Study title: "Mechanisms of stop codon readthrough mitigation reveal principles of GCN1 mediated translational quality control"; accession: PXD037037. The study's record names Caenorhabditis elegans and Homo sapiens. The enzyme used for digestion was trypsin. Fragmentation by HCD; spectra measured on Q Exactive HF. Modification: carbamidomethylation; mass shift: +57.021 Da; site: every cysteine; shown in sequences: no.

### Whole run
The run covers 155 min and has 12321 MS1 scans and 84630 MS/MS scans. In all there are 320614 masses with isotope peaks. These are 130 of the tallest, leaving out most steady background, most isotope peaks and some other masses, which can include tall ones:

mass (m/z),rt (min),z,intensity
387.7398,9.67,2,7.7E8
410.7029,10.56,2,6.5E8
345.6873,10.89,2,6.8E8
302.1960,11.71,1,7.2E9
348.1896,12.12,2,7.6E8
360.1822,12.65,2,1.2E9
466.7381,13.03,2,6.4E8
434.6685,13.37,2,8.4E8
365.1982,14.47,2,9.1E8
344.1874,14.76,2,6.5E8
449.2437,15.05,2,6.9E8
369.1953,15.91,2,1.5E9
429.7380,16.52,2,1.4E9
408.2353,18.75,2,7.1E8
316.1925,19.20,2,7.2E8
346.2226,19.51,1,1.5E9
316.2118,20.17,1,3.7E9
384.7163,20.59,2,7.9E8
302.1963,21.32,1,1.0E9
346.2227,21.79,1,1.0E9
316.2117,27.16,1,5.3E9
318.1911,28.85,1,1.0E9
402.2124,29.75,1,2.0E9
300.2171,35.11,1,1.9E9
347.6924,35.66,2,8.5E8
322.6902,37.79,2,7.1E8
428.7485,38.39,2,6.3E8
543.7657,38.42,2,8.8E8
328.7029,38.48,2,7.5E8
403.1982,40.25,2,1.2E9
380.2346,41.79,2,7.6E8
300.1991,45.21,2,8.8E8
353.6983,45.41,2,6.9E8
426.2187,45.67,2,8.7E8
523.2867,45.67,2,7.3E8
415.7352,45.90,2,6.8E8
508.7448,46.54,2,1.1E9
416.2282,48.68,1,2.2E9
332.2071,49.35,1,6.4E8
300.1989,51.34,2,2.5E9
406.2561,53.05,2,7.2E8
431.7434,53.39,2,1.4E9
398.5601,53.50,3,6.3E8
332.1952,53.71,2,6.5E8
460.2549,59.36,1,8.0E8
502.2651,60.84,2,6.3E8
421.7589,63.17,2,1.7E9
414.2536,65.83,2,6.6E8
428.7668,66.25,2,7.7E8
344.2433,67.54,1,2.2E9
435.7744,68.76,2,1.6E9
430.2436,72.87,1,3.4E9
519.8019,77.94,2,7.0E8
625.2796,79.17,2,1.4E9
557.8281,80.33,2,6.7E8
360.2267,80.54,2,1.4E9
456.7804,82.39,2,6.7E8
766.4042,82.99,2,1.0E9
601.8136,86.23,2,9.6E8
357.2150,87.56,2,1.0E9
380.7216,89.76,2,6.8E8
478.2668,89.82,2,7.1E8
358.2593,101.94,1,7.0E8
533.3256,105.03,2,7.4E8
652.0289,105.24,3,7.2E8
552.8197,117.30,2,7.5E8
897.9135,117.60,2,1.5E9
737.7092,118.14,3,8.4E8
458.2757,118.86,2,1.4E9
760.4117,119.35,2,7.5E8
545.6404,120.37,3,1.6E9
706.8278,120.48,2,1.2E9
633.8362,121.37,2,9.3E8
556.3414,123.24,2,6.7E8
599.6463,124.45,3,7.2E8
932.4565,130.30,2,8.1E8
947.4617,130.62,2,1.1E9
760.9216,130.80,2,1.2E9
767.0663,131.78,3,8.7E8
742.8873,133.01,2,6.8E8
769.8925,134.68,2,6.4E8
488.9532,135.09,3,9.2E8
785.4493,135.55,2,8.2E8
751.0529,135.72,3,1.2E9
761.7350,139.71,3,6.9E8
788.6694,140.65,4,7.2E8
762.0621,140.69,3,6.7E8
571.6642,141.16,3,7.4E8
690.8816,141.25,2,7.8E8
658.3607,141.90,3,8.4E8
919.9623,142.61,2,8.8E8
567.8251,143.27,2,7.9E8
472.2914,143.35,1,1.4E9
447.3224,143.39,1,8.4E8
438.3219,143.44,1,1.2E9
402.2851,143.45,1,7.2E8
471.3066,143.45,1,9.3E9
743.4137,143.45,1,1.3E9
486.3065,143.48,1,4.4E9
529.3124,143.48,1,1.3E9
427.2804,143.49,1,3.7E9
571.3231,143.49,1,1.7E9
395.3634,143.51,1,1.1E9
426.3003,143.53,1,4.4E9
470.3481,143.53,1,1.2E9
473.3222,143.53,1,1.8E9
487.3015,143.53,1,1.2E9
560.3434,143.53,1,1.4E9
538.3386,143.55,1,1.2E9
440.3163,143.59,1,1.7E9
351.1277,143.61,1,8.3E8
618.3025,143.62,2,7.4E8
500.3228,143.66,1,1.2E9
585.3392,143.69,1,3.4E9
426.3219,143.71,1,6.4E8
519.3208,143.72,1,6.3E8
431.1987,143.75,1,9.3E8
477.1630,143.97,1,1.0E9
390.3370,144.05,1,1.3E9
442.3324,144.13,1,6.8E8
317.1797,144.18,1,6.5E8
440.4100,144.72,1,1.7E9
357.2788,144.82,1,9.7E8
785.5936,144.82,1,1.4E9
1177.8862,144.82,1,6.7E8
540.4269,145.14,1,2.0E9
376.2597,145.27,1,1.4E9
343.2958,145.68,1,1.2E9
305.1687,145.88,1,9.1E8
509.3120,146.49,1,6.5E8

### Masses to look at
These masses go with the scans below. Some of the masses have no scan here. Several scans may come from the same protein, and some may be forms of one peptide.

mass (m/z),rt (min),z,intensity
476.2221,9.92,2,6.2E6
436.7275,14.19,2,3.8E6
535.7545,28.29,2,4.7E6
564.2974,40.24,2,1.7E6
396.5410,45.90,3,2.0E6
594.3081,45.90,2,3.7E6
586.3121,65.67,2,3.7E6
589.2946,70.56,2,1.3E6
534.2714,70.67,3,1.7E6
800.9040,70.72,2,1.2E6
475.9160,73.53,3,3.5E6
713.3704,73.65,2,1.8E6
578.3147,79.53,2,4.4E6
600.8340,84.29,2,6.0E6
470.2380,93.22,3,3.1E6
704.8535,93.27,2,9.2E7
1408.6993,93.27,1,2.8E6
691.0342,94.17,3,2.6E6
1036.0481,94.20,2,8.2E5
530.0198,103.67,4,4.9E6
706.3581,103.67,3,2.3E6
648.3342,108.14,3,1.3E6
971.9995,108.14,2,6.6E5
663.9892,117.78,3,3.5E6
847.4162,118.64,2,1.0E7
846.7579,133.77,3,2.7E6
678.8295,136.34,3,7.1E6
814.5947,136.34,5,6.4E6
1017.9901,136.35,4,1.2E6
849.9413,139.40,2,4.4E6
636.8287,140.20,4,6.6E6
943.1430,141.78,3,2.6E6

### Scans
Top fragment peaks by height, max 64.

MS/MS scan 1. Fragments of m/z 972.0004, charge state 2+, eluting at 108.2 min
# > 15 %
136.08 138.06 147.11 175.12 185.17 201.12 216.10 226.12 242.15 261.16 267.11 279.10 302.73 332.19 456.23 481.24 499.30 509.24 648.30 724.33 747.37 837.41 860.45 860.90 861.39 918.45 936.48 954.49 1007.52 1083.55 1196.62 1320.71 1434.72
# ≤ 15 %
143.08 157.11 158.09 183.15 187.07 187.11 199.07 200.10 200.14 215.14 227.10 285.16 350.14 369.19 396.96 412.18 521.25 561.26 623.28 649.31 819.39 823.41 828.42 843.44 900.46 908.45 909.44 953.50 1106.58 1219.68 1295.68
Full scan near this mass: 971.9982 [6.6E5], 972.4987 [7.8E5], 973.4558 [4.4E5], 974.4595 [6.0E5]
Peaks accounted for: 147.11 [y1] | 261.16 [y2] | 332.19 [y3] | 561.26 [y5] | 648.30 [y6] | 747.37 [y7] | 860.45 [y8] | 1007.52 [y9] | 1106.58 [y10] | 1219.68 [y11] | 1320.71 [y12] | 509.24 [b4] | 623.28 [b5] | 724.33 [b6] | 837.41 [b7] | 936.48 [b8] | 1083.55 [b9] | 1196.62 [b10] | 1295.68 [b11] | 819.39 [b7-H2O] | 215.14 [a2] | 481.24 [a4]
Putative IDs:
1) IEEHNTLVFIVSNDANK | almost certain
Protein: Large ribosomal subunit protein uL23A (rpl-23A.1, P48162)

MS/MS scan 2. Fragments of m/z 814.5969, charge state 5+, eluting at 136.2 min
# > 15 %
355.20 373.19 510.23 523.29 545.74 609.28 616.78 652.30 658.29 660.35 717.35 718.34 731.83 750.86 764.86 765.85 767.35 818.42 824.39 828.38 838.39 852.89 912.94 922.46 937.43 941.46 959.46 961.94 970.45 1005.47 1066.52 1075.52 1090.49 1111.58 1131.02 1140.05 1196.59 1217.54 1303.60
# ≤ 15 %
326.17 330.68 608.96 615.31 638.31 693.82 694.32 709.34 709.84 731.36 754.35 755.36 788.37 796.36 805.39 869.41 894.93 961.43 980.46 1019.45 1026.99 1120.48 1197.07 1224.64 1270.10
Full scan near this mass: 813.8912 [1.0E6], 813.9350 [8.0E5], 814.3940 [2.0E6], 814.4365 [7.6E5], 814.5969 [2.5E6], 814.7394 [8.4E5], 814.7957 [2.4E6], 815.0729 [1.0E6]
Peaks accounted for: 523.29 [y4] | 660.35 [y5] | 330.68 [y5²⁺] | 818.42 [y7] | 755.36 [y12²⁺] | 869.41 [y14²⁺] | 912.94 [y15²⁺] | 608.96 [y15³⁺] | 970.45 [y16²⁺] | 1026.99 [y17²⁺] | 1075.52 [y18²⁺] | 717.35 [y18³⁺] | 1140.05 [y19²⁺] | 1196.59 [y20²⁺] | 1270.10 [y21²⁺] | 980.46 [b10] | 373.19 [b11³⁺] | 616.78 [b12²⁺] | 1303.60 [b13] | 652.30 [b13²⁺] | 764.86 [b15²⁺] | 838.39 [b16²⁺] | 894.93 [b17²⁺] | 959.46 [b18²⁺] | 961.94 [y16-NH3²⁺] | 1066.52 [y18-H2O²⁺] | 1131.02 [y19-H2O²⁺] | 326.17 [internal-PLD] | 355.20 [internal-PEK] | 615.31 [internal-PQFIE]
Putative IDs:
1) AAAPEKPDAEHDAPQFIEPLDSIDRMEFQSAHFQTK as its M+2 isotope | highly likely
Protein: Kettin homolog (ketn-1, V6CLP5)

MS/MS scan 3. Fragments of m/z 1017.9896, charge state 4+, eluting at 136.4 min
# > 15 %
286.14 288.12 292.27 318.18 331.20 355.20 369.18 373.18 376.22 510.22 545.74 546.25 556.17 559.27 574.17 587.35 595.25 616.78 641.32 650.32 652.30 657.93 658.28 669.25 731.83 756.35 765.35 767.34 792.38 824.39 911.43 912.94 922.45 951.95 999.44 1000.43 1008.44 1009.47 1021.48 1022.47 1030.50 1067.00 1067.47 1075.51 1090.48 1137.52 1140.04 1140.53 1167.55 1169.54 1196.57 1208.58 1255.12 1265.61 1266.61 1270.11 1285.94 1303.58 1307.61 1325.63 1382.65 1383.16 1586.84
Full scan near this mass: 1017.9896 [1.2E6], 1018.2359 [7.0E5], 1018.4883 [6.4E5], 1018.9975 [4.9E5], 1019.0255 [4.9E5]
Peaks accounted for: 376.22 [y3] | 912.94 [y15²⁺] | 1075.51 [y18²⁺] | 1140.04 [y19²⁺] | 1196.57 [y20²⁺] | 1270.11 [y21²⁺] | 1382.65 [y23²⁺] | 559.27 [b11²⁺] | 373.18 [b11³⁺] | 616.78 [b12²⁺] | 1303.58 [b13] | 652.30 [b13²⁺] | 1307.61 [b35³⁺] | 1067.00 [y18-NH3²⁺] | 1325.63 [y22-NH3²⁺] | 756.35 [b15-NH3²⁺] | 355.20 [internal-PEK] | 369.18 [internal-AAPE] | 1383.16 [y23²⁺ iso1]
Putative IDs:
1) AAAPEKPDAEHDAPQFIEPLDSIDRMEFQSAHFQTK as its M+2 isotope | more likely than not
2) AAAPEKPDAEHDAPQ(deam)FIEPLDSIDRMEFQSAHFQTK as its M+1 isotope | less likely
Protein: Kettin homolog (ketn-1, V6CLP5)

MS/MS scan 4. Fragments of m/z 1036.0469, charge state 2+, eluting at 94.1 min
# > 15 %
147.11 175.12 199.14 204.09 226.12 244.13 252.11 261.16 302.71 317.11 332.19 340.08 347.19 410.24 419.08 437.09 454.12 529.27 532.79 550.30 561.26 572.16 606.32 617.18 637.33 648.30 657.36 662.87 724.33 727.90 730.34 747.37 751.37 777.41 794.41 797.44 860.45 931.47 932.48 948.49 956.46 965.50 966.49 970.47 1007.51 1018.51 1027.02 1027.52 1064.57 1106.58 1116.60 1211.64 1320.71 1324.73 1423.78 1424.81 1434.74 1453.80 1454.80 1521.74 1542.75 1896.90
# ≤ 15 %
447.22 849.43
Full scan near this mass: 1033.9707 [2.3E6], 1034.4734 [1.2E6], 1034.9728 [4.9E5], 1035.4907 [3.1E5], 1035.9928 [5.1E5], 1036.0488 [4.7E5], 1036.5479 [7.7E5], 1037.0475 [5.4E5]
Compared with scan 1, this peptide measures about 128.09 Da heavier. The peaks in common include that scan's y3, y5, y6, y7, y8, y9, y10 and y12. Shifted by that mass: scan 1's b4 to 637.33 (b5 here), b5 to 751.37 (b6 here), b7 to 965.50 (b8 here), b8 to 1064.57 (b9 here), b9 to 1211.64 (b10 here).
Peaks accounted for: 147.11 [y1] | 261.16 [y2] | 332.19 [y3] | 447.22 [y4] | 561.26 [y5] | 648.30 [y6] | 747.37 [y7] | 860.45 [y8] | 1007.51 [y9] | 1106.58 [y10] | 1320.71 [y12] | 1434.74 [y13] | 637.33 [b5] | 751.37 [b6] | 965.50 [b8] | 1064.57 [b9] | 532.79 [b9²⁺] | 1211.64 [b10] | 606.32 [b10²⁺] | 1324.73 [b11] | 662.87 [b11²⁺] | 1423.78 [b12] | 244.13 [y2-NH3] | 730.34 [y7-NH3] | 777.41 [y14-H2O²⁺] | 948.49 [b8-NH3] | 1027.52 [p-NH3²⁺] | 252.11 [internal-HN] | 317.11 [internal-SND]
Putative IDs:
1) KIEEHNTLVFIVSNDANK | almost certain
Protein: Large ribosomal subunit protein uL23A (rpl-23A.1, P48162)

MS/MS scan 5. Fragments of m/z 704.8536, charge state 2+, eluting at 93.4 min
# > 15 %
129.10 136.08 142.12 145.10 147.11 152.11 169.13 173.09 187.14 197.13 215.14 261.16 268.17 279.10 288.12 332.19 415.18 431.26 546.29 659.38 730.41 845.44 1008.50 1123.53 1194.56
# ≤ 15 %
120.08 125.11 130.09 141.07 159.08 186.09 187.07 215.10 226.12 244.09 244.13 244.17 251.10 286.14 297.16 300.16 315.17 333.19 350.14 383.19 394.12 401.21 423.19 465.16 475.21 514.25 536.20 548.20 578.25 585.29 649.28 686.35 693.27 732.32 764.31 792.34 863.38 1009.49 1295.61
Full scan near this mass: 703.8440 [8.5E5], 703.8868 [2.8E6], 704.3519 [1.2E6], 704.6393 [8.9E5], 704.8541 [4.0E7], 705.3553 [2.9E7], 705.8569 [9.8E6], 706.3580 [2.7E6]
Peaks accounted for: 147.11 [y1] | 261.16 [y2] | 332.19 [y3] | 431.26 [y4] | 546.29 [y5] | 659.38 [y6] | 730.41 [y7] | 845.44 [y8] | 1008.50 [y9] | 1123.53 [y10] | 1194.56 [y11] | 1295.61 [y12] | 215.14 [b2] | 129.10 [y1-H2O] | 130.09 [y1-NH3] | 244.13 [y2-NH3] | 315.17 [y3-NH3] | 197.13 [b2-H2O] | 268.17 [b3-H2O] | 383.19 [b4-H2O] | 732.32 [b7-H2O] | 187.14 [a2] | 145.10 [internal-TA-CO] | 159.08 [internal-AD-CO] | 173.09 [internal-TA] | 186.09 [internal-AN] | 187.07 [internal-AD] | 215.10 [internal-DV] | 251.10 [internal-DY-CO] | 279.10 [internal-DY] | 286.14 [internal-DVA] | 288.12 [internal-TAD] | 300.16 [internal-DAL] | 350.14 [internal-ADY] | 394.12 [internal-DYD] | 415.18 [internal-DALD] | 465.16 [internal-ADYD] | 136.08 [Imm-Y]
Putative IDs:
1) LTADYDALDVANK | almost certain
Protein: Large ribosomal subunit protein uL23A (rpl-23A.1, P48162)

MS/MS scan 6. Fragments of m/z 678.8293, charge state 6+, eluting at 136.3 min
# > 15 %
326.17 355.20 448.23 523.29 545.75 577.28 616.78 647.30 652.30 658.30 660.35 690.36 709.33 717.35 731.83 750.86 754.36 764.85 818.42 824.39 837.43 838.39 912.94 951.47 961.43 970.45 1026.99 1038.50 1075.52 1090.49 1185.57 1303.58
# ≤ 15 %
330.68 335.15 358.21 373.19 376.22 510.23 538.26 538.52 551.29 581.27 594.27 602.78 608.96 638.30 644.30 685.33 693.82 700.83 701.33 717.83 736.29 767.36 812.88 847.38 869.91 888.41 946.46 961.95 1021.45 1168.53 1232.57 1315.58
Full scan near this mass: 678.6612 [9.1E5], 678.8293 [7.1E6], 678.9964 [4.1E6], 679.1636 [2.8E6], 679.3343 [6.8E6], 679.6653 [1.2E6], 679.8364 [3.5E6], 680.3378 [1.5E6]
Peaks accounted for: 376.22 [y3] | 523.29 [y4] | 660.35 [y5] | 330.68 [y5²⁺] | 818.42 [y7] | 946.46 [y8] | 812.88 [y13²⁺] | 912.94 [y15²⁺] | 608.96 [y15³⁺] | 970.45 [y16²⁺] | 647.30 [y16³⁺] | 1026.99 [y17²⁺] | 1075.52 [y18²⁺] | 717.35 [y18³⁺] | 373.19 [b11³⁺] | 1232.57 [b12] | 616.78 [b12²⁺] | 1303.58 [b13] | 652.30 [b13²⁺] | 700.83 [b14²⁺] | 764.85 [b15²⁺] | 510.23 [b15³⁺] | 838.39 [b16²⁺] | 358.21 [y3-H2O] | 538.26 [y9-H2O²⁺] | 602.78 [y10-H2O²⁺] | 961.43 [y16-H2O²⁺] | 961.95 [y16-NH3²⁺] | 551.29 [b6-NH3] | 326.17 [internal-PLD] | 355.20 [internal-PEK] | 701.33 [b14²⁺ iso1]
Putative IDs:
1) AAAPEKPDAEHDAPQFIEPLDSIDRMEFQSAHFQTK as its M+1 isotope | highly likely
Protein: Kettin homolog (ketn-1, V6CLP5)

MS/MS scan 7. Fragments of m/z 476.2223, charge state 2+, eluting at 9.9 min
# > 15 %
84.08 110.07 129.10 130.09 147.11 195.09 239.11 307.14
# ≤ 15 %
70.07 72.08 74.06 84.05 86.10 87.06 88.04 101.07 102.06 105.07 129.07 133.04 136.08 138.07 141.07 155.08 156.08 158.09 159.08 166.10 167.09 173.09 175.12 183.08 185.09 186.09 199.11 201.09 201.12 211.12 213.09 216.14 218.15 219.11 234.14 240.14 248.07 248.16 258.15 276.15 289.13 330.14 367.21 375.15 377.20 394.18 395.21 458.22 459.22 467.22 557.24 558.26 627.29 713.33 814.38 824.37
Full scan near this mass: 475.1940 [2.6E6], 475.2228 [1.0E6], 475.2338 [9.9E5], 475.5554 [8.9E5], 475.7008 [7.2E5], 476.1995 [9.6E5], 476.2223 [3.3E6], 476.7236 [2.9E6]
Peaks accounted for: 147.11 [y1] | 307.14 [y2] | 394.18 [y3] | 557.24 [y4] | 713.33 [y6] | 814.38 [y7] | 239.11 [b2] | 395.21 [b4] | 558.26 [b5] | 129.10 [y1-H2O] | 130.09 [y1-NH3] | 289.13 [y2-H2O] | 377.20 [b4-H2O] | 627.29 [b6-H2O] | 211.12 [a2] | 367.21 [a4] | 467.22 [p-H2O²⁺] | 141.07 [internal-TG-H2O] | 159.08 [internal-TG] | 240.14 [internal-TGV-H2O] | 248.07 [internal-SC] | 258.15 [internal-TGV] | 72.08 [Imm-V] | 74.06 [Imm-T] | 84.08 [Imm-K-NH3] | 110.07 [Imm-H] | 133.04 [Imm-C(cam)] | 136.08 [Imm-Y]
Putative IDs:
1) HTGVYSCK | almost certain
Protein: Kettin homolog (ketn-1, V6CLP5)

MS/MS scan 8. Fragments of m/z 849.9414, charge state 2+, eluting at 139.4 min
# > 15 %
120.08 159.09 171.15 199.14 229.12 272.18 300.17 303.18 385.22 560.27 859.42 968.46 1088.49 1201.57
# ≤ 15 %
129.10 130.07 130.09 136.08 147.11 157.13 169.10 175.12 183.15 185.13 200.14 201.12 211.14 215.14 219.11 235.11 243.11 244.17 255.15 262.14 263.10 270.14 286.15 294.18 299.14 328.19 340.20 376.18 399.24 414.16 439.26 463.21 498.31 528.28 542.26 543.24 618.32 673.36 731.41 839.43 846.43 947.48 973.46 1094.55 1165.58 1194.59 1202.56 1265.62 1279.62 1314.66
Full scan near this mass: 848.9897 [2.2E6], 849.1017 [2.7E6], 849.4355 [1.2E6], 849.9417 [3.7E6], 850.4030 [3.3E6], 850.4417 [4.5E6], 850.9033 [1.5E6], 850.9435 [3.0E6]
Peaks accounted for: 147.11 [y1] | 262.14 [y2] | 376.18 [y3] | 463.21 [y4] | 560.27 [y5] | 673.36 [y6] | 973.46 [y9] | 1088.49 [y10] | 1201.57 [y11] | 1314.66 [y12] | 199.14 [b2] | 385.22 [b3] | 498.31 [b4] | 129.10 [y1-H2O] | 130.09 [y1-NH3] | 542.26 [y5-H2O] | 543.24 [y5-NH3] | 171.15 [a2] | 183.15 [internal-LP-CO] | 201.12 [internal-LD-CO] | 211.14 [internal-LP] | 229.12 [internal-LD] | 272.18 [internal-WL-CO] | 286.15 [internal-VW] | 299.14 [internal-PSN] | 300.17 [internal-WL] | 399.24 [internal-VWL] | 159.09 [Imm-W]
Putative IDs:
1) VVWLLDGNELPSNDK | almost certain
Protein: Kettin homolog (ketn-1, V6CLP5)
Probable co-eluting peptide: DFGTNAFTDISLDQR (2+), giving 175.12 [y1] | 263.10 [b2] | 303.18 [y2] | 618.32 [y5] | 731.41 [y6] | 846.43 [y7] | 947.48 [y8] | 1094.55 [y9] | 1165.58 [y10] | 1279.62 [y11]

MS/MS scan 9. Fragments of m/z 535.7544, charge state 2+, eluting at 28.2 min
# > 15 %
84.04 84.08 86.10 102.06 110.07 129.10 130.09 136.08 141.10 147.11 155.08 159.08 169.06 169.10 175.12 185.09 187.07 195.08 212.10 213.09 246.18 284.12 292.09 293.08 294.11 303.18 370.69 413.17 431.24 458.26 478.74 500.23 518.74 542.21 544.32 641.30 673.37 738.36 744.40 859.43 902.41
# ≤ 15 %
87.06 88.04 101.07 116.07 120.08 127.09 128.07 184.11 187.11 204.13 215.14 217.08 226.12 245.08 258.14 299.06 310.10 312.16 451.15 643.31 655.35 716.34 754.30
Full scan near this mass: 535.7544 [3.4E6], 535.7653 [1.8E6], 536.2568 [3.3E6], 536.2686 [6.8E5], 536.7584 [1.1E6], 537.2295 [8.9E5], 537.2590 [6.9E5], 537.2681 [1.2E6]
Peaks accounted for: 147.11 [y1] | 246.18 [y2] | 458.26 [y4] | 716.34 [y6] | 902.41 [y8] | 500.23 [y9²⁺] | 169.10 [b2] | 226.12 [b3] | 129.10 [y1-H2O] | 130.09 [y1-NH3] | 141.10 [a2] | 284.12 [internal-PGE] | 312.16 [internal-PDV] | 413.17 [internal-PGEE] | 542.21 [internal-PGEEE] | 84.04 [Imm-E-H2O] | 84.08 [Imm-K-NH3] | 88.04 [Imm-D] | 102.06 [Imm-E]
Putative IDs:
1) APGEEEPDVK | almost certain
Protein: Kettin homolog (ketn-1, V6CLP5)
Probable co-eluting peptide: NPDAELQQR (2+), giving 175.12 [y1] | 212.10 [b2] | 303.18 [y2] | 431.24 [y3] | 544.32 [y4] | 673.37 [y5] | 744.40 [y6] | 859.43 [y7]

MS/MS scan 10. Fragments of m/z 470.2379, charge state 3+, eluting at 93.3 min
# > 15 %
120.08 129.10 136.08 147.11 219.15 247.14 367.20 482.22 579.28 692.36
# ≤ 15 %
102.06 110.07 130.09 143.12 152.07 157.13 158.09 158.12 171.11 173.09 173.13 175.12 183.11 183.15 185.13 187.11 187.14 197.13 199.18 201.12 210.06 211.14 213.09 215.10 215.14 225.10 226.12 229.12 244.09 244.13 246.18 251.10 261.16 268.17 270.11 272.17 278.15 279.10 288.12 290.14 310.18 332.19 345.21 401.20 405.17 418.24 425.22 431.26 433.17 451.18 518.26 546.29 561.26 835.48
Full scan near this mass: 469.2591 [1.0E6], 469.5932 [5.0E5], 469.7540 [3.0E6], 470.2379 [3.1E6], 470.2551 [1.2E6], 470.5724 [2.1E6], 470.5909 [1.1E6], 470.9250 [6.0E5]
Same neutral mass as scan 5, at another charge and at about the same time. The peaks in common include scan 5's b2, y1, y2, y3, y4 and y5.
Peaks accounted for: 147.11 [y1] | 261.16 [y2] | 332.19 [y3] | 431.26 [y4] | 546.29 [y5] | 215.14 [b2] | 401.20 [b4] | 129.10 [y1-H2O] | 130.09 [y1-NH3] | 244.13 [y2-NH3] | 197.13 [b2-H2O] | 268.17 [b3-H2O] | 187.14 [a2] | 136.08 [Imm-Y]
Putative IDs:
1) LTADYDALDVANK | almost certain
Protein: Large ribosomal subunit protein uL23A (rpl-23A.1, P48162)

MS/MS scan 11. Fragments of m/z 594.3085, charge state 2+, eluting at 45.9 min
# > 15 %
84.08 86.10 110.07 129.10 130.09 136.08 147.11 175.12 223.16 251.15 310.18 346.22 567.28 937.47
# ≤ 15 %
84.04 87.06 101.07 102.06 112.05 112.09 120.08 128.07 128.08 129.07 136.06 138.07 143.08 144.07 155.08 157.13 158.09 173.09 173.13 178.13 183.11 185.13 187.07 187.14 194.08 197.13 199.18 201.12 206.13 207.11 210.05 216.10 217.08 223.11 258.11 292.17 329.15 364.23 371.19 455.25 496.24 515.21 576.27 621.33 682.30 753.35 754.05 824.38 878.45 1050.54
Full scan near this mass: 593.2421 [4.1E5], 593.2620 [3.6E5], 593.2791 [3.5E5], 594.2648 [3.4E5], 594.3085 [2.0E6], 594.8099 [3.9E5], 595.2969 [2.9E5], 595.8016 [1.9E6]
Peaks accounted for: 147.11 [y1] | 310.18 [y2] | 496.24 [y4] | 567.28 [y5] | 682.30 [y6] | 753.35 [y7] | 824.38 [y8] | 937.47 [y9] | 1050.54 [y10] | 251.15 [b2] | 364.23 [b3] | 621.33 [b6] | 878.45 [b9] | 129.10 [y1-H2O] | 130.09 [y1-NH3] | 292.17 [y2-H2O] | 346.22 [b3-H2O] | 223.16 [a2] | 101.07 [internal-AG-CO] | 129.07 [internal-AG] | 143.08 [internal-AA] | 157.13 [internal-IA-CO] | 185.13 [internal-IA] | 187.07 [internal-AD] | 258.11 [internal-AAD] | 329.15 [internal-AADA] | 371.19 [internal-IAAD] | 84.04 [Imm-E-H2O] | 84.08 [Imm-K-NH3] | 86.10 [Imm-L/I] | 102.06 [Imm-E] | 110.07 [Imm-H] | 136.08 [Imm-Y]
Putative IDs:
1) HLIAADAGEYK | almost certain
Protein: Kettin homolog (ketn-1, V6CLP5)

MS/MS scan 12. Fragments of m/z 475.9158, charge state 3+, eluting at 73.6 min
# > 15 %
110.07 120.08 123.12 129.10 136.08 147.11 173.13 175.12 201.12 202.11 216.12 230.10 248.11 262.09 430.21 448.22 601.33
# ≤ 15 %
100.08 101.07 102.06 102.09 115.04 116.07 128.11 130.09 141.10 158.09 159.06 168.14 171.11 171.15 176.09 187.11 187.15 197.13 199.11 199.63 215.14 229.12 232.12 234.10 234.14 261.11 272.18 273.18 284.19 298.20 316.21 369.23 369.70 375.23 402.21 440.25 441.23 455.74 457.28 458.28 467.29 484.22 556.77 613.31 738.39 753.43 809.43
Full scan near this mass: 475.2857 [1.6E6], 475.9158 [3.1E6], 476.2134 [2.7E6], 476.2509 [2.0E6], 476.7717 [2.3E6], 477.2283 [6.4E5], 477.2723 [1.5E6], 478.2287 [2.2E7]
Peaks accounted for: 175.12 [y1] | 375.23 [y3] | 601.33 [y5] | 738.39 [y6] | 369.70 [y6²⁺] | 809.43 [y7] | 455.74 [y8²⁺] | 556.77 [y10²⁺] | 613.31 [y11²⁺] | 201.12 [b2] | 158.09 [y1-NH3] | 173.13 [a2] | 102.06 [Imm-E] | 110.07 [Imm-H]
Putative IDs:
1) SILSDTAHPESLR | almost certain
Protein: Kettin homolog (ketn-1, V6CLP5)

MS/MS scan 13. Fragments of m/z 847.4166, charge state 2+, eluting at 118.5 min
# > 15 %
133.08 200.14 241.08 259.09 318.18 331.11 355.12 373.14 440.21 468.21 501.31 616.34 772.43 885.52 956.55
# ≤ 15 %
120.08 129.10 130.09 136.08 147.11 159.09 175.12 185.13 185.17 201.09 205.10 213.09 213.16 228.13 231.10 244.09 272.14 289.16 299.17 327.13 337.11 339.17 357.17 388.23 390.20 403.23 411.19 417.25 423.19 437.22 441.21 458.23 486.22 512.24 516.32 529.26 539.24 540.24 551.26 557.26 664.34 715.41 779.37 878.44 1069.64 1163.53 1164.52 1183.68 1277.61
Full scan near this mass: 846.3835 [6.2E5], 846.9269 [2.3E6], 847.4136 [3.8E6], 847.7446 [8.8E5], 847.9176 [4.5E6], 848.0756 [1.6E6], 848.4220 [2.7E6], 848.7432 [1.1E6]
Peaks accounted for: 147.11 [y1] | 390.20 [y4] | 205.10 [b2] | 318.18 [b3] | 417.25 [b4] | 129.10 [y1-H2O] | 130.09 [y1-NH3] | 120.08 [Imm-F]
Putative IDs:
1) GFIVLGSN(deam)ADESLGGEK | about even
Protein: Oxidation resistance protein 1 (lmd-3, H2L003), if the peptide is right

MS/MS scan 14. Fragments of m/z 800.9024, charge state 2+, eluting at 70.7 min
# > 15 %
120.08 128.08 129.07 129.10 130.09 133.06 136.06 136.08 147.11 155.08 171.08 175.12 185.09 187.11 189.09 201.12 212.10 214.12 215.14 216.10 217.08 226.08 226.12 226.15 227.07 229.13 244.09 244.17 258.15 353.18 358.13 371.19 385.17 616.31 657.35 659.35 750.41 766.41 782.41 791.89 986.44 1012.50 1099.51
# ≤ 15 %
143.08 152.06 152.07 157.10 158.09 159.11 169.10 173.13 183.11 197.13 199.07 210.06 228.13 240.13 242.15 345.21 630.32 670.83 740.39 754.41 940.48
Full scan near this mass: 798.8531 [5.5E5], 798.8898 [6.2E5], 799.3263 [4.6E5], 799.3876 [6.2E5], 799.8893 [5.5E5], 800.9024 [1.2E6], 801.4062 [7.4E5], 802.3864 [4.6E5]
Peaks accounted for: 147.11 [y1] | 244.17 [y2] | 345.21 [y3] | 1012.50 [y9] | 371.19 [b3] | 129.10 [y1-H2O] | 130.09 [y1-NH3] | 226.15 [y2-H2O] | 670.83 [y12-H2O²⁺] | 353.18 [b3-H2O] | 215.14 [a2] | 791.89 [p-H2O²⁺] | 120.08 [Imm-F]
Putative IDs:
1) EIQFAHSSQDLTPK | highly likely
Protein: Kettin homolog (ketn-1, V6CLP5)

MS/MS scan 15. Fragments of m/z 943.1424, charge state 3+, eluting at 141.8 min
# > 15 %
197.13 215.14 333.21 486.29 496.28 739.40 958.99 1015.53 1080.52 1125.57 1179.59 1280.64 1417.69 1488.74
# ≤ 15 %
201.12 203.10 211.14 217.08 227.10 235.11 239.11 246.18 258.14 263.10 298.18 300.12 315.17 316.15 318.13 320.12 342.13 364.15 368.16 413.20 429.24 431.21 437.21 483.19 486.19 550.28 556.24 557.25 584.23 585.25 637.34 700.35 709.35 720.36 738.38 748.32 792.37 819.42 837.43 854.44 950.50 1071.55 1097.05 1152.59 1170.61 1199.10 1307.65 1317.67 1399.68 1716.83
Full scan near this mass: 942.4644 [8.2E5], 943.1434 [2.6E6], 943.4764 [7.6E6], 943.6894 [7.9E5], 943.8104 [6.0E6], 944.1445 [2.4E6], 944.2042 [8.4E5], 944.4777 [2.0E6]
Peaks accounted for: 246.18 [y2] | 333.21 [y3] | 496.28 [y4] | 298.18 [y5²⁺] | 739.40 [y7] | 1080.52 [y10] | 1179.59 [y11] | 1280.64 [y12] | 1417.69 [y13] | 709.35 [y13²⁺] | 1488.74 [y14] | 1716.83 [y16] | 958.99 [y18²⁺] | 1015.53 [y19²⁺] | 1097.05 [y20²⁺] | 1125.57 [y21²⁺] | 1199.10 [y22²⁺] | 215.14 [b2] | 431.21 [b4] | 1399.68 [y13-H2O] | 700.35 [y13-H2O²⁺] | 197.13 [b2-H2O] | 413.20 [b4-H2O] | 201.12 [internal-IS] | 203.10 [internal-TT] | 217.08 [internal-TD] | 227.10 [internal-PE] | 235.11 [internal-DF-CO] | 239.11 [internal-HT] | 263.10 [internal-DF] | 300.12 [internal-TTD-H2O] | 316.15 [internal-SLD] | 318.13 [internal-TTD] | 320.12 [internal-DFG] | 342.13 [internal-PED] | 368.16 [internal-FGY] | 429.24 [internal-ISLD] | 483.19 [internal-DFGY] | 585.25 [internal-PEDSGV]
Putative IDs:
1) LTTDFGYISLDIAHTVPEDSGVYSVK | almost certain
Protein: Kettin homolog (ketn-1, V6CLP5)

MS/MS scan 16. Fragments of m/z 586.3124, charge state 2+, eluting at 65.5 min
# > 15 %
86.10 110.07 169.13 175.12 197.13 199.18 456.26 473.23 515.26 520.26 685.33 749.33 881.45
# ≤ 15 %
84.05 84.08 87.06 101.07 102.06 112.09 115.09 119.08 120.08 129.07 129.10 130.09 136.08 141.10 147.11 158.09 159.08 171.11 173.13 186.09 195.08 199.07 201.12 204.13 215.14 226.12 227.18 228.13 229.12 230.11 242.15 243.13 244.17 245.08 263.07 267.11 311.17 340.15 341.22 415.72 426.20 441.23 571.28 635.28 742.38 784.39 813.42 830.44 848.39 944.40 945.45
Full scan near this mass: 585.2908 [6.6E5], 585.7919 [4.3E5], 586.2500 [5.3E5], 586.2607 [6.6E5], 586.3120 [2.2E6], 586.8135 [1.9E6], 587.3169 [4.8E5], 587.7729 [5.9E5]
Peaks accounted for: 175.12 [y1] | 520.26 [y4] | 635.28 [y5] | 749.33 [y6] | 848.39 [y7] | 945.45 [y8] | 473.23 [y8²⁺] | 227.18 [b2] | 158.09 [y1-NH3] | 456.26 [y4-CH4SO] | 685.33 [y6-CH4SO] | 784.39 [y7-CH4SO] | 881.45 [y8-CH4SO] | 441.23 [y8-CH4SO²⁺] | 199.18 [a2] | 311.17 [internal-PVN] | 426.20 [internal-PVND] | 86.10 [Imm-L/I] | 87.06 [Imm-N] | 112.09 [Imm-R-NH3]
Putative IDs:
1) LIPVNDPTM(ox)R | almost certain
Protein: Kettin homolog (ketn-1, V6CLP5)

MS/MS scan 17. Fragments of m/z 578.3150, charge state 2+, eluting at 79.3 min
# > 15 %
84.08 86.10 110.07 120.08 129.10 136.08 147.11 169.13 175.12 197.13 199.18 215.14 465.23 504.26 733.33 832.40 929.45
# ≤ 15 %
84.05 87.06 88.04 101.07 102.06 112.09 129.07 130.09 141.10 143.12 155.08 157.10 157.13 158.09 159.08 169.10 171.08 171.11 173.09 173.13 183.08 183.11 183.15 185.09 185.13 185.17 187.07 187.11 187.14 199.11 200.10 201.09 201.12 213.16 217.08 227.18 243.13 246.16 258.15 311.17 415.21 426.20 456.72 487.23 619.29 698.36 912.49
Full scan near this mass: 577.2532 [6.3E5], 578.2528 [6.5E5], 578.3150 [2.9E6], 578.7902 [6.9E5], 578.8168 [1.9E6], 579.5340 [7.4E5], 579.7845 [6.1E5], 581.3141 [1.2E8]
Relative to scan 16, the neutral mass is about 15.99 Da lighter. The peaks in common include scan 16's b2 and y1. Moved by the same mass: scan 16's y4 to 504.26, y5 to 619.29, y6 to 733.33, y7 to 832.40, y8 to 929.45.
Peaks accounted for: 175.12 [y1] | 504.26 [y4] | 619.29 [y5] | 733.33 [y6] | 832.40 [y7] | 929.45 [y8] | 465.23 [y8²⁺] | 227.18 [b2] | 158.09 [y1-NH3] | 487.23 [y4-NH3] | 456.72 [y8-NH3²⁺] | 199.18 [a2] | 169.13 [internal-PV-CO] | 171.11 [internal-PT-CO] | 197.13 [internal-PV] | 199.11 [internal-PT] | 311.17 [internal-PVN] | 426.20 [internal-PVND] | 86.10 [Imm-L/I] | 87.06 [Imm-N] | 88.04 [Imm-D] | 112.09 [Imm-R-NH3]
Putative IDs:
1) LIPVNDPTMR | almost certain
Protein: Kettin homolog (ketn-1, V6CLP5)

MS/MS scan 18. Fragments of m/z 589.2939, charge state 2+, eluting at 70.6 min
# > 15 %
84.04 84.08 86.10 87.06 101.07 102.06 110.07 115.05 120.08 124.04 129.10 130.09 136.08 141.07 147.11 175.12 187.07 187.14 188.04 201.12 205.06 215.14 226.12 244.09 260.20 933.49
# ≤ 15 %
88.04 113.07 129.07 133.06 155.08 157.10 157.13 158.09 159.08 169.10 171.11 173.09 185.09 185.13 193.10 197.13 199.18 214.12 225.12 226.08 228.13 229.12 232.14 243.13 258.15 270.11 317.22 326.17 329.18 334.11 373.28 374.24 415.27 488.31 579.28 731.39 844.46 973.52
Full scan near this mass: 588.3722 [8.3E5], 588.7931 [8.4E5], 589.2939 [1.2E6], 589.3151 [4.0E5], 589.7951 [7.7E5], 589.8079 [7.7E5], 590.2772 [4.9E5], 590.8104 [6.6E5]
Peaks accounted for: 147.11 [y1] | 260.20 [y2] | 374.24 [y3] | 731.39 [y6] | 973.52 [y8] | 205.06 [b2] | 334.11 [b3] | 129.10 [y1-H2O] | 130.09 [y1-NH3] | 141.07 [b2-CH4SO] | 270.11 [b3-CH4SO] | 84.04 [Imm-E-H2O] | 84.08 [Imm-K-NH3] | 86.10 [Imm-L/I] | 87.06 [Imm-N] | 102.06 [Imm-E]
Putative IDs:
1) GM(ox)ELEEVNLK | almost certain
Protein: Kettin homolog (ketn-1, V6CLP5)

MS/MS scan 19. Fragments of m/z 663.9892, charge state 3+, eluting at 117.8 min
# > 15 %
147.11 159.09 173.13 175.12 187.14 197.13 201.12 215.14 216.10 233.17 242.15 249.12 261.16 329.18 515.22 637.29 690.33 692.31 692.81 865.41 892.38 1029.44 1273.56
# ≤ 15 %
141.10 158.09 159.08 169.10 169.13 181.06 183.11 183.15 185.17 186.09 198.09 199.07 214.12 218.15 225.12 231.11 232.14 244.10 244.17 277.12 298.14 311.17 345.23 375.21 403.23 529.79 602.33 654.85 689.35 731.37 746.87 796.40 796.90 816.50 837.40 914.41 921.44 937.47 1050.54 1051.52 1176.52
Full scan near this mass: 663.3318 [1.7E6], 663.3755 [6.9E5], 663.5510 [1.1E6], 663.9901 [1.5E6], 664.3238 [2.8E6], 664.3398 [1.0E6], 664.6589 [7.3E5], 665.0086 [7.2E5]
Peaks accounted for: 175.12 [y1] | 232.14 [y2] | 345.23 [y3] | 892.38 [y7] | 1029.44 [y8] | 515.22 [y8²⁺] | 1176.52 [y9] | 1273.56 [y10] | 637.29 [y10²⁺] | 865.41 [y14²⁺] | 261.16 [b2] | 158.09 [y1-NH3] | 692.31 [y11-H2O²⁺] | 692.81 [y11-NH3²⁺] | 233.17 [a2] | 173.13 [internal-LS-CO] | 183.11 [internal-LS-H2O] | 198.09 [internal-SQ-H2O] | 201.12 [internal-LS] | 216.10 [internal-SQ] | 242.15 [internal-QI] | 311.17 [internal-LSQ-H2O] | 329.18 [internal-LSQ]
Putative IDs:
1) FLSQIQPFHCEQ(deam)ELGR | more likely than not
Protein: Kettin homolog (ketn-1, V6CLP5), if the peptide is right

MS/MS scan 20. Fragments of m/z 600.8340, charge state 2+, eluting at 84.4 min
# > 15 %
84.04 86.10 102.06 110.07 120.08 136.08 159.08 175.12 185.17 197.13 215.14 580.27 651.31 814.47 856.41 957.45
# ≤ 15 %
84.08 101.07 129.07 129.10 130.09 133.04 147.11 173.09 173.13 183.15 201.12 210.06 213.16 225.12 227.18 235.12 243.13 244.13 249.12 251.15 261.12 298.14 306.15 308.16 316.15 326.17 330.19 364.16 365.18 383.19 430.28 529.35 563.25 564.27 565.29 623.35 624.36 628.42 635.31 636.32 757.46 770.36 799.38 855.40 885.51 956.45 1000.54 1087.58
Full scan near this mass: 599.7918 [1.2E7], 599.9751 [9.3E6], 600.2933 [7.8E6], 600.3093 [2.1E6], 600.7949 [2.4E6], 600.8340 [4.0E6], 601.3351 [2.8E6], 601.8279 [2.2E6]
Peaks accounted for: 175.12 [y1] | 430.28 [y4] | 529.35 [y5] | 628.42 [y6] | 757.46 [y7] | 814.47 [y8] | 885.51 [y9] | 1000.54 [y10] | 1087.58 [y11] | 201.12 [b2] | 316.15 [b3] | 298.14 [b3-H2O] | 173.13 [a2] | 84.04 [Imm-E-H2O] | 86.10 [Imm-L/I] | 102.06 [Imm-E]
Putative IDs:
1) ISDAGEVVAIAR | almost certain
Protein: Kettin homolog (ketn-1, V6CLP5)

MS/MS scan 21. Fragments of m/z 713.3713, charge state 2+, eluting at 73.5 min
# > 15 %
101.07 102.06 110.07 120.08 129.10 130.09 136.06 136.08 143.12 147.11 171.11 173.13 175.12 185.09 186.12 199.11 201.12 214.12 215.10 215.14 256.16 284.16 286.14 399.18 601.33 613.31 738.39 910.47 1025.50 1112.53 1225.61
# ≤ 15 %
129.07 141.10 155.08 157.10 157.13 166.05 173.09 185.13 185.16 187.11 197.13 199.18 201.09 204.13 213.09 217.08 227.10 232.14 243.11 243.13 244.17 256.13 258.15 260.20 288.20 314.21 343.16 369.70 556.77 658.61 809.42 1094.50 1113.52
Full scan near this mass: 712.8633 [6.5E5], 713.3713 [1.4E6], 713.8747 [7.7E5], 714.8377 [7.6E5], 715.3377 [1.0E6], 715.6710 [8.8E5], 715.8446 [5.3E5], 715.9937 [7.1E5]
Same neutral mass as scan 12, at another charge and at about the same time. Shared peaks include scan 12's b2, y1, y5, y6, y6²⁺, y7, y10²⁺ and y11²⁺.
Peaks accounted for: 175.12 [y1] | 288.20 [y2] | 601.33 [y5] | 738.39 [y6] | 369.70 [y6²⁺] | 809.42 [y7] | 910.47 [y8] | 1025.50 [y9] | 1112.53 [y10] | 556.77 [y10²⁺] | 1225.61 [y11] | 613.31 [y11²⁺] | 201.12 [b2] | 314.21 [b3] | 173.13 [a2] | 155.08 [internal-TA-H2O] | 173.09 [internal-TA] | 199.11 [internal-PE-CO] | 217.08 [internal-DT] | 227.10 [internal-PE] | 102.06 [Imm-E] | 110.07 [Imm-H]
Putative IDs:
1) SILSDTAHPESLR | almost certain
Protein: Kettin homolog (ketn-1, V6CLP5)

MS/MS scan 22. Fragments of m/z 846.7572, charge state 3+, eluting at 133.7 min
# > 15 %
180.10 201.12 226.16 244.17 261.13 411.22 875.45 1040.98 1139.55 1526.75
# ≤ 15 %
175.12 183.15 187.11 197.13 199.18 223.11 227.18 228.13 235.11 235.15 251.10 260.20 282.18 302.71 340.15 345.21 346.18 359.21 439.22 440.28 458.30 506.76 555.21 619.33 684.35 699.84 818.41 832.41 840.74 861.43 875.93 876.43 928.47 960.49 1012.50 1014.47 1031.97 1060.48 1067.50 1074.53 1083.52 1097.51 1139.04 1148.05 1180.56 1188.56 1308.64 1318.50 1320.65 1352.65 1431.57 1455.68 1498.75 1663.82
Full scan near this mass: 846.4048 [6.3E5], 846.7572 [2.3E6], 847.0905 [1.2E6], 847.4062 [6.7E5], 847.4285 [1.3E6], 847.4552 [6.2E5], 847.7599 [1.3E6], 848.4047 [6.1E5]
Compared with scan 14, the neutral mass is about 937.46 Da heavier. The peaks in common include scan 14's y2, y3 and y9. Moved by the same mass: scan 14's b3 to 1308.64 (b11 here).
Peaks accounted for: 244.17 [y2] | 345.21 [y3] | 458.30 [y4] | 875.45 [y8] | 1012.50 [y9] | 506.76 [y9²⁺] | 1083.52 [y10] | 928.47 [y16²⁺] | 340.15 [b3] | 439.22 [b4] | 1067.50 [b9] | 1180.56 [b10] | 1308.64 [b11] | 1526.75 [b13] | 1663.82 [b14] | 832.41 [b14²⁺] | 875.93 [b15²⁺] | 1040.98 [b18²⁺] | 1097.51 [b19²⁺] | 1148.05 [b20²⁺] | 226.16 [y2-H2O] | 440.28 [y4-H2O] | 684.35 [y6-NH3] | 1031.97 [b18-H2O²⁺] | 1139.04 [b20-H2O²⁺] | 1139.55 [b20-NH3²⁺] | 197.13 [a2] | 411.22 [a4] | 1498.75 [a13] | 840.74 [p-H2O³⁺] | 876.43 [b15²⁺ iso1]
Putative IDs:
1) (pyro)-QLDVEDVREIQFAHSSQDLTPK | almost certain
Protein: Kettin homolog (ketn-1, V6CLP5)

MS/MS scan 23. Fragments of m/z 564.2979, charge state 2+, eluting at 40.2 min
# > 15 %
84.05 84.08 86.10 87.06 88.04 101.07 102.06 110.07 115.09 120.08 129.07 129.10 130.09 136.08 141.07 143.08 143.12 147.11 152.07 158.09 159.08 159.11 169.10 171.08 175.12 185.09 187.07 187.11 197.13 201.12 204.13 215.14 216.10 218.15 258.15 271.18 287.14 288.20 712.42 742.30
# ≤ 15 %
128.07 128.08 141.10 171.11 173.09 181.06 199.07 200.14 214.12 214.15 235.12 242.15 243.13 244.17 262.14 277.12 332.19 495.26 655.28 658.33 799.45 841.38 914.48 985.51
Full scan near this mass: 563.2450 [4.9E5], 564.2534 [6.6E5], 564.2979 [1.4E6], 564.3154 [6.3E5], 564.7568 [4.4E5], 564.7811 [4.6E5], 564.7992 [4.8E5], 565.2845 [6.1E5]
Peaks accounted for: 147.11 [y1] | 218.15 [y2] | 799.45 [y7] | 914.48 [y8] | 985.51 [y9] | 143.08 [b2] | 214.12 [b3] | 129.10 [y1-H2O] | 130.09 [y1-NH3] | 200.14 [y2-H2O] | 201.12 [y2-NH3] | 115.09 [a2] | 84.08 [Imm-K-NH3] | 86.10 [Imm-L/I] | 88.04 [Imm-D] | 110.07 [Imm-H] | 120.08 [Imm-F]
Putative IDs:
1) AAADSPHFIAK | almost certain
Protein: Kettin homolog (ketn-1, V6CLP5)

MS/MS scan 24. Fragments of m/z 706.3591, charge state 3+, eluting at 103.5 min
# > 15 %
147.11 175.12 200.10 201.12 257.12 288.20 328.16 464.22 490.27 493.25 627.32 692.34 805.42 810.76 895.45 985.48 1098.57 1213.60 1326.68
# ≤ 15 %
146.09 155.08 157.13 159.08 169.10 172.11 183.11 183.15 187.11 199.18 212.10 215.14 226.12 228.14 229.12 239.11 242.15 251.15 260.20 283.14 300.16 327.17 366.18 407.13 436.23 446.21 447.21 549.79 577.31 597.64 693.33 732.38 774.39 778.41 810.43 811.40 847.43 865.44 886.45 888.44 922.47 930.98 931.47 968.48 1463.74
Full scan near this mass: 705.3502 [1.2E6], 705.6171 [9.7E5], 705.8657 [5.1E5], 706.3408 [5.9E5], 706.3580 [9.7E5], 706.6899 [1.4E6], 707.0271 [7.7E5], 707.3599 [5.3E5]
Peaks accounted for: 175.12 [y1] | 288.20 [y2] | 490.27 [y4] | 627.32 [y5] | 774.39 [y6] | 888.44 [y7] | 985.48 [y8] | 493.25 [y8²⁺] | 1098.57 [y9] | 549.79 [y9²⁺] | 1213.60 [y10] | 1326.68 [y11] | 1463.74 [y12] | 732.38 [y12²⁺] | 895.45 [y16²⁺] | 930.98 [y17²⁺] | 257.12 [b3] | 328.16 [b4] | 922.47 [y17-NH3²⁺] | 239.11 [b3-H2O] | 886.45 [b10-H2O] | 300.16 [a4] | 159.08 [internal-GT] | 169.10 [internal-AP] | 172.11 [internal-AQ-CO] | 200.10 [internal-AQ] | 212.10 [internal-PN] | 226.12 [internal-PAG] | 251.15 [internal-HL] | 327.17 [internal-PAGT] | 366.18 [internal-HLD] | 464.22 [internal-PAGTH] | 577.31 [internal-PAGTHL]
Putative IDs:
1) GAQAPAGTHLDLPNFHSDLR | almost certain
Protein: Kettin homolog (ketn-1, V6CLP5)

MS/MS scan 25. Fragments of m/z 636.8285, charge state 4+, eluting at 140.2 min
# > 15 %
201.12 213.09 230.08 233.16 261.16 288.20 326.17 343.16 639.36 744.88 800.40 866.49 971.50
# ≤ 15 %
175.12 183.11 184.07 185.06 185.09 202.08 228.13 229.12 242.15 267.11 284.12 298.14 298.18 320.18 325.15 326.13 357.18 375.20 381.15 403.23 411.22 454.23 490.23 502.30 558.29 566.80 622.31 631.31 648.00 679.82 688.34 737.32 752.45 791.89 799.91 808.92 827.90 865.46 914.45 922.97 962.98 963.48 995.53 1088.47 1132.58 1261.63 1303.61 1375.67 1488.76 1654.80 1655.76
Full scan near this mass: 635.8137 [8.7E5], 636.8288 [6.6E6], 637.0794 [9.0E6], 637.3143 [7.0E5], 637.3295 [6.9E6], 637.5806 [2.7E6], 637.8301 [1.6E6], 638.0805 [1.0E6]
Peaks accounted for: 175.12 [y1] | 288.20 [y2] | 403.23 [y3] | 502.30 [y4] | 639.36 [y5] | 320.18 [y5²⁺] | 752.45 [y6] | 866.49 [y7] | 995.53 [y8] | 1132.58 [y9] | 566.80 [y9²⁺] | 1261.63 [y10] | 631.31 [y10²⁺] | 1375.67 [y11] | 688.34 [y11²⁺] | 1488.76 [y12] | 744.88 [y12²⁺] | 808.92 [y13²⁺] | 865.46 [y14²⁺] | 922.97 [y15²⁺] | 971.50 [y16²⁺] | 648.00 [y16³⁺] | 261.16 [b2] | 375.20 [b3] | 490.23 [b4] | 558.29 [y9-NH3²⁺] | 622.31 [y10-H2O²⁺] | 679.82 [y11-NH3²⁺] | 799.91 [y13-H2O²⁺] | 800.40 [y13-NH3²⁺] | 914.45 [y15-NH3²⁺] | 962.98 [y16-NH3²⁺] | 233.16 [a2] | 185.09 [internal-PD-CO] | 201.12 [internal-DL-CO] | 202.08 [internal-ND-CO] | 213.09 [internal-PD] | 228.13 [internal-LN] | 229.12 [internal-DL] | 230.08 [internal-ND] | 242.15 [internal-IQ] | 267.11 [internal-EH] | 326.17 [internal-DLP] | 343.16 [internal-LND] | 357.18 [internal-DIQ] | 381.15 [internal-NEH] | 454.23 [internal-PDIQ]
Putative IDs:
1) FLNDLPDIQLNEHENIHVDLR | almost certain
Protein: Kettin homolog (ketn-1, V6CLP5)

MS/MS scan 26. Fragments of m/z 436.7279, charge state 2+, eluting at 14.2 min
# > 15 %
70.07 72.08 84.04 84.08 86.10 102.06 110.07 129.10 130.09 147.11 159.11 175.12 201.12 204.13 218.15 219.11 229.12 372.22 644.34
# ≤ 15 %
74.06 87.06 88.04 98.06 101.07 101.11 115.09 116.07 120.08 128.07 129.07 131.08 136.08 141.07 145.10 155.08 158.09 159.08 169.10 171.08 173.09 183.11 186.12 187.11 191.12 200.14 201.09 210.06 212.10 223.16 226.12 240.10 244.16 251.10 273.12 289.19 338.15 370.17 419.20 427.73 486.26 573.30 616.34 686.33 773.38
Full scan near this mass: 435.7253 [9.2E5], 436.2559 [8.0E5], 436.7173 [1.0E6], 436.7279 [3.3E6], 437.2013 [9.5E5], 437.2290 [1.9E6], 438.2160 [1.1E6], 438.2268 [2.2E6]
Peaks accounted for: 147.11 [y1] | 204.13 [y2] | 372.22 [y4] | 486.26 [y5] | 573.30 [y6] | 644.34 [y7] | 773.38 [y8] | 229.12 [b2] | 129.10 [y1-H2O] | 130.09 [y1-NH3] | 186.12 [y2-H2O] | 187.11 [y2-NH3] | 201.12 [a2] | 427.73 [p-H2O²⁺] | 101.07 [internal-AG-CO] | 129.07 [internal-AG] | 131.08 [internal-AS-CO] | 141.07 [internal-AS-H2O] | 159.08 [internal-AS] | 169.10 [internal-PA] | 173.09 [internal-EA-CO] | 201.09 [internal-EA] | 212.10 [internal-NP] | 226.12 [internal-PAG] | 273.12 [internal-ASN] | 370.17 [internal-ASNP] | 70.07 [Imm-P] | 72.08 [Imm-V] | 84.04 [Imm-E-H2O] | 84.08 [Imm-K-NH3] | 87.06 [Imm-N] | 101.11 [Imm-K] | 102.06 [Imm-E]
Putative IDs:
1) VEASNPAGK | almost certain
Protein: Kettin homolog (ketn-1, V6CLP5)

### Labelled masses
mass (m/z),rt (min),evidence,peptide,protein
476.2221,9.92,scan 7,HTGVYSCK,ketn-1
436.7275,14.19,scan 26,VEASNPAGK,ketn-1
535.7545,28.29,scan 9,APGEEEPDVK,ketn-1
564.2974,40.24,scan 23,AAADSPHFIAK,ketn-1
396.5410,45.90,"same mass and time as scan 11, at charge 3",HLIAADAGEYK,ketn-1
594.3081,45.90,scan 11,HLIAADAGEYK,ketn-1
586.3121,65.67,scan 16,LIPVNDPTM(ox)R,ketn-1
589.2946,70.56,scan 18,GM(ox)ELEEVNLK,ketn-1
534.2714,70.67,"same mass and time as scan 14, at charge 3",EIQFAHSSQDLTPK,ketn-1
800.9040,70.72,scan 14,EIQFAHSSQDLTPK,ketn-1
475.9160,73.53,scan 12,SILSDTAHPESLR,ketn-1
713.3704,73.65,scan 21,SILSDTAHPESLR,ketn-1
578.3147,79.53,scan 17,LIPVNDPTMR,ketn-1
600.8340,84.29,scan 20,ISDAGEVVAIAR,ketn-1
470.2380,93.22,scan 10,LTADYDALDVANK,rpl-23A.1
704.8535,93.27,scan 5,LTADYDALDVANK,rpl-23A.1
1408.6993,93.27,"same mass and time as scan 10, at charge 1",LTADYDALDVANK,rpl-23A.1
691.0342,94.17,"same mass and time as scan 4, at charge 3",KIEEHNTLVFIVSNDANK,rpl-23A.1
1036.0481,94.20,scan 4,KIEEHNTLVFIVSNDANK,rpl-23A.1
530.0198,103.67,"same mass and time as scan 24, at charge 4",GAQAPAGTHLDLPNFHSDLR,ketn-1
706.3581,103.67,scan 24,GAQAPAGTHLDLPNFHSDLR,ketn-1
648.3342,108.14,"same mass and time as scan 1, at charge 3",IEEHNTLVFIVSNDANK,rpl-23A.1
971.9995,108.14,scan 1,IEEHNTLVFIVSNDANK,rpl-23A.1
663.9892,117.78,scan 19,FLSQIQPFHCEQ(deam)ELGR (uncertain),"ketn-1, if the peptide is right"
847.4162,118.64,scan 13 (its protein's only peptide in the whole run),GFIVLGSN(deam)ADESLGGEK (only a guess),"lmd-3, if the peptide is right (rests on one peptide)"
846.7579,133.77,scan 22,(pyro)-QLDVEDVREIQFAHSSQDLTPK,ketn-1
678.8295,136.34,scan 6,AAAPEKPDAEHDAPQFIEPLDSIDRMEFQSAHFQTK as its M+1 isotope,ketn-1
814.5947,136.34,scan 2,AAAPEKPDAEHDAPQFIEPLDSIDRMEFQSAHFQTK as its M+2 isotope,ketn-1
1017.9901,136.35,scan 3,AAAPEKPDAEHDAPQFIEPLDSIDRMEFQSAHFQTK as its M+2 isotope (uncertain),ketn-1
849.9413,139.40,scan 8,VVWLLDGNELPSNDK,ketn-1
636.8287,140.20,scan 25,FLNDLPDIQLNEHENIHVDLR,ketn-1
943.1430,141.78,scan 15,LTTDFGYISLDIAHTVPEDSGVYSVK,ketn-1

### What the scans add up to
- Scans 1, 4, 5 and 10: 3 peptides of Large ribosomal subunit protein uL23A (rpl-23A.1, P48162). These scans cover residues 80-97 and 131-143 of its 147 residues.
- Scans 2, 3, 6, 7, 8, 9, 11, 12, 14, 15, 16, 17, 18, 20, 21, 22, 23, 24, 25 and 26: 16 peptides of Kettin homolog (ketn-1, V6CLP5). These scans cover residues 1053-1072, 1098-1112, 1170-1191, 1464-1484, 1958-1970, 2150-2159, 2378-2413, 2441-2466, 2509-2518, 2723-2730, 3784-3794, 4161-4172, 4284-4293, 4824-4832 and 4867-4877 of its 4963 residues. Scan 19 may belong here too.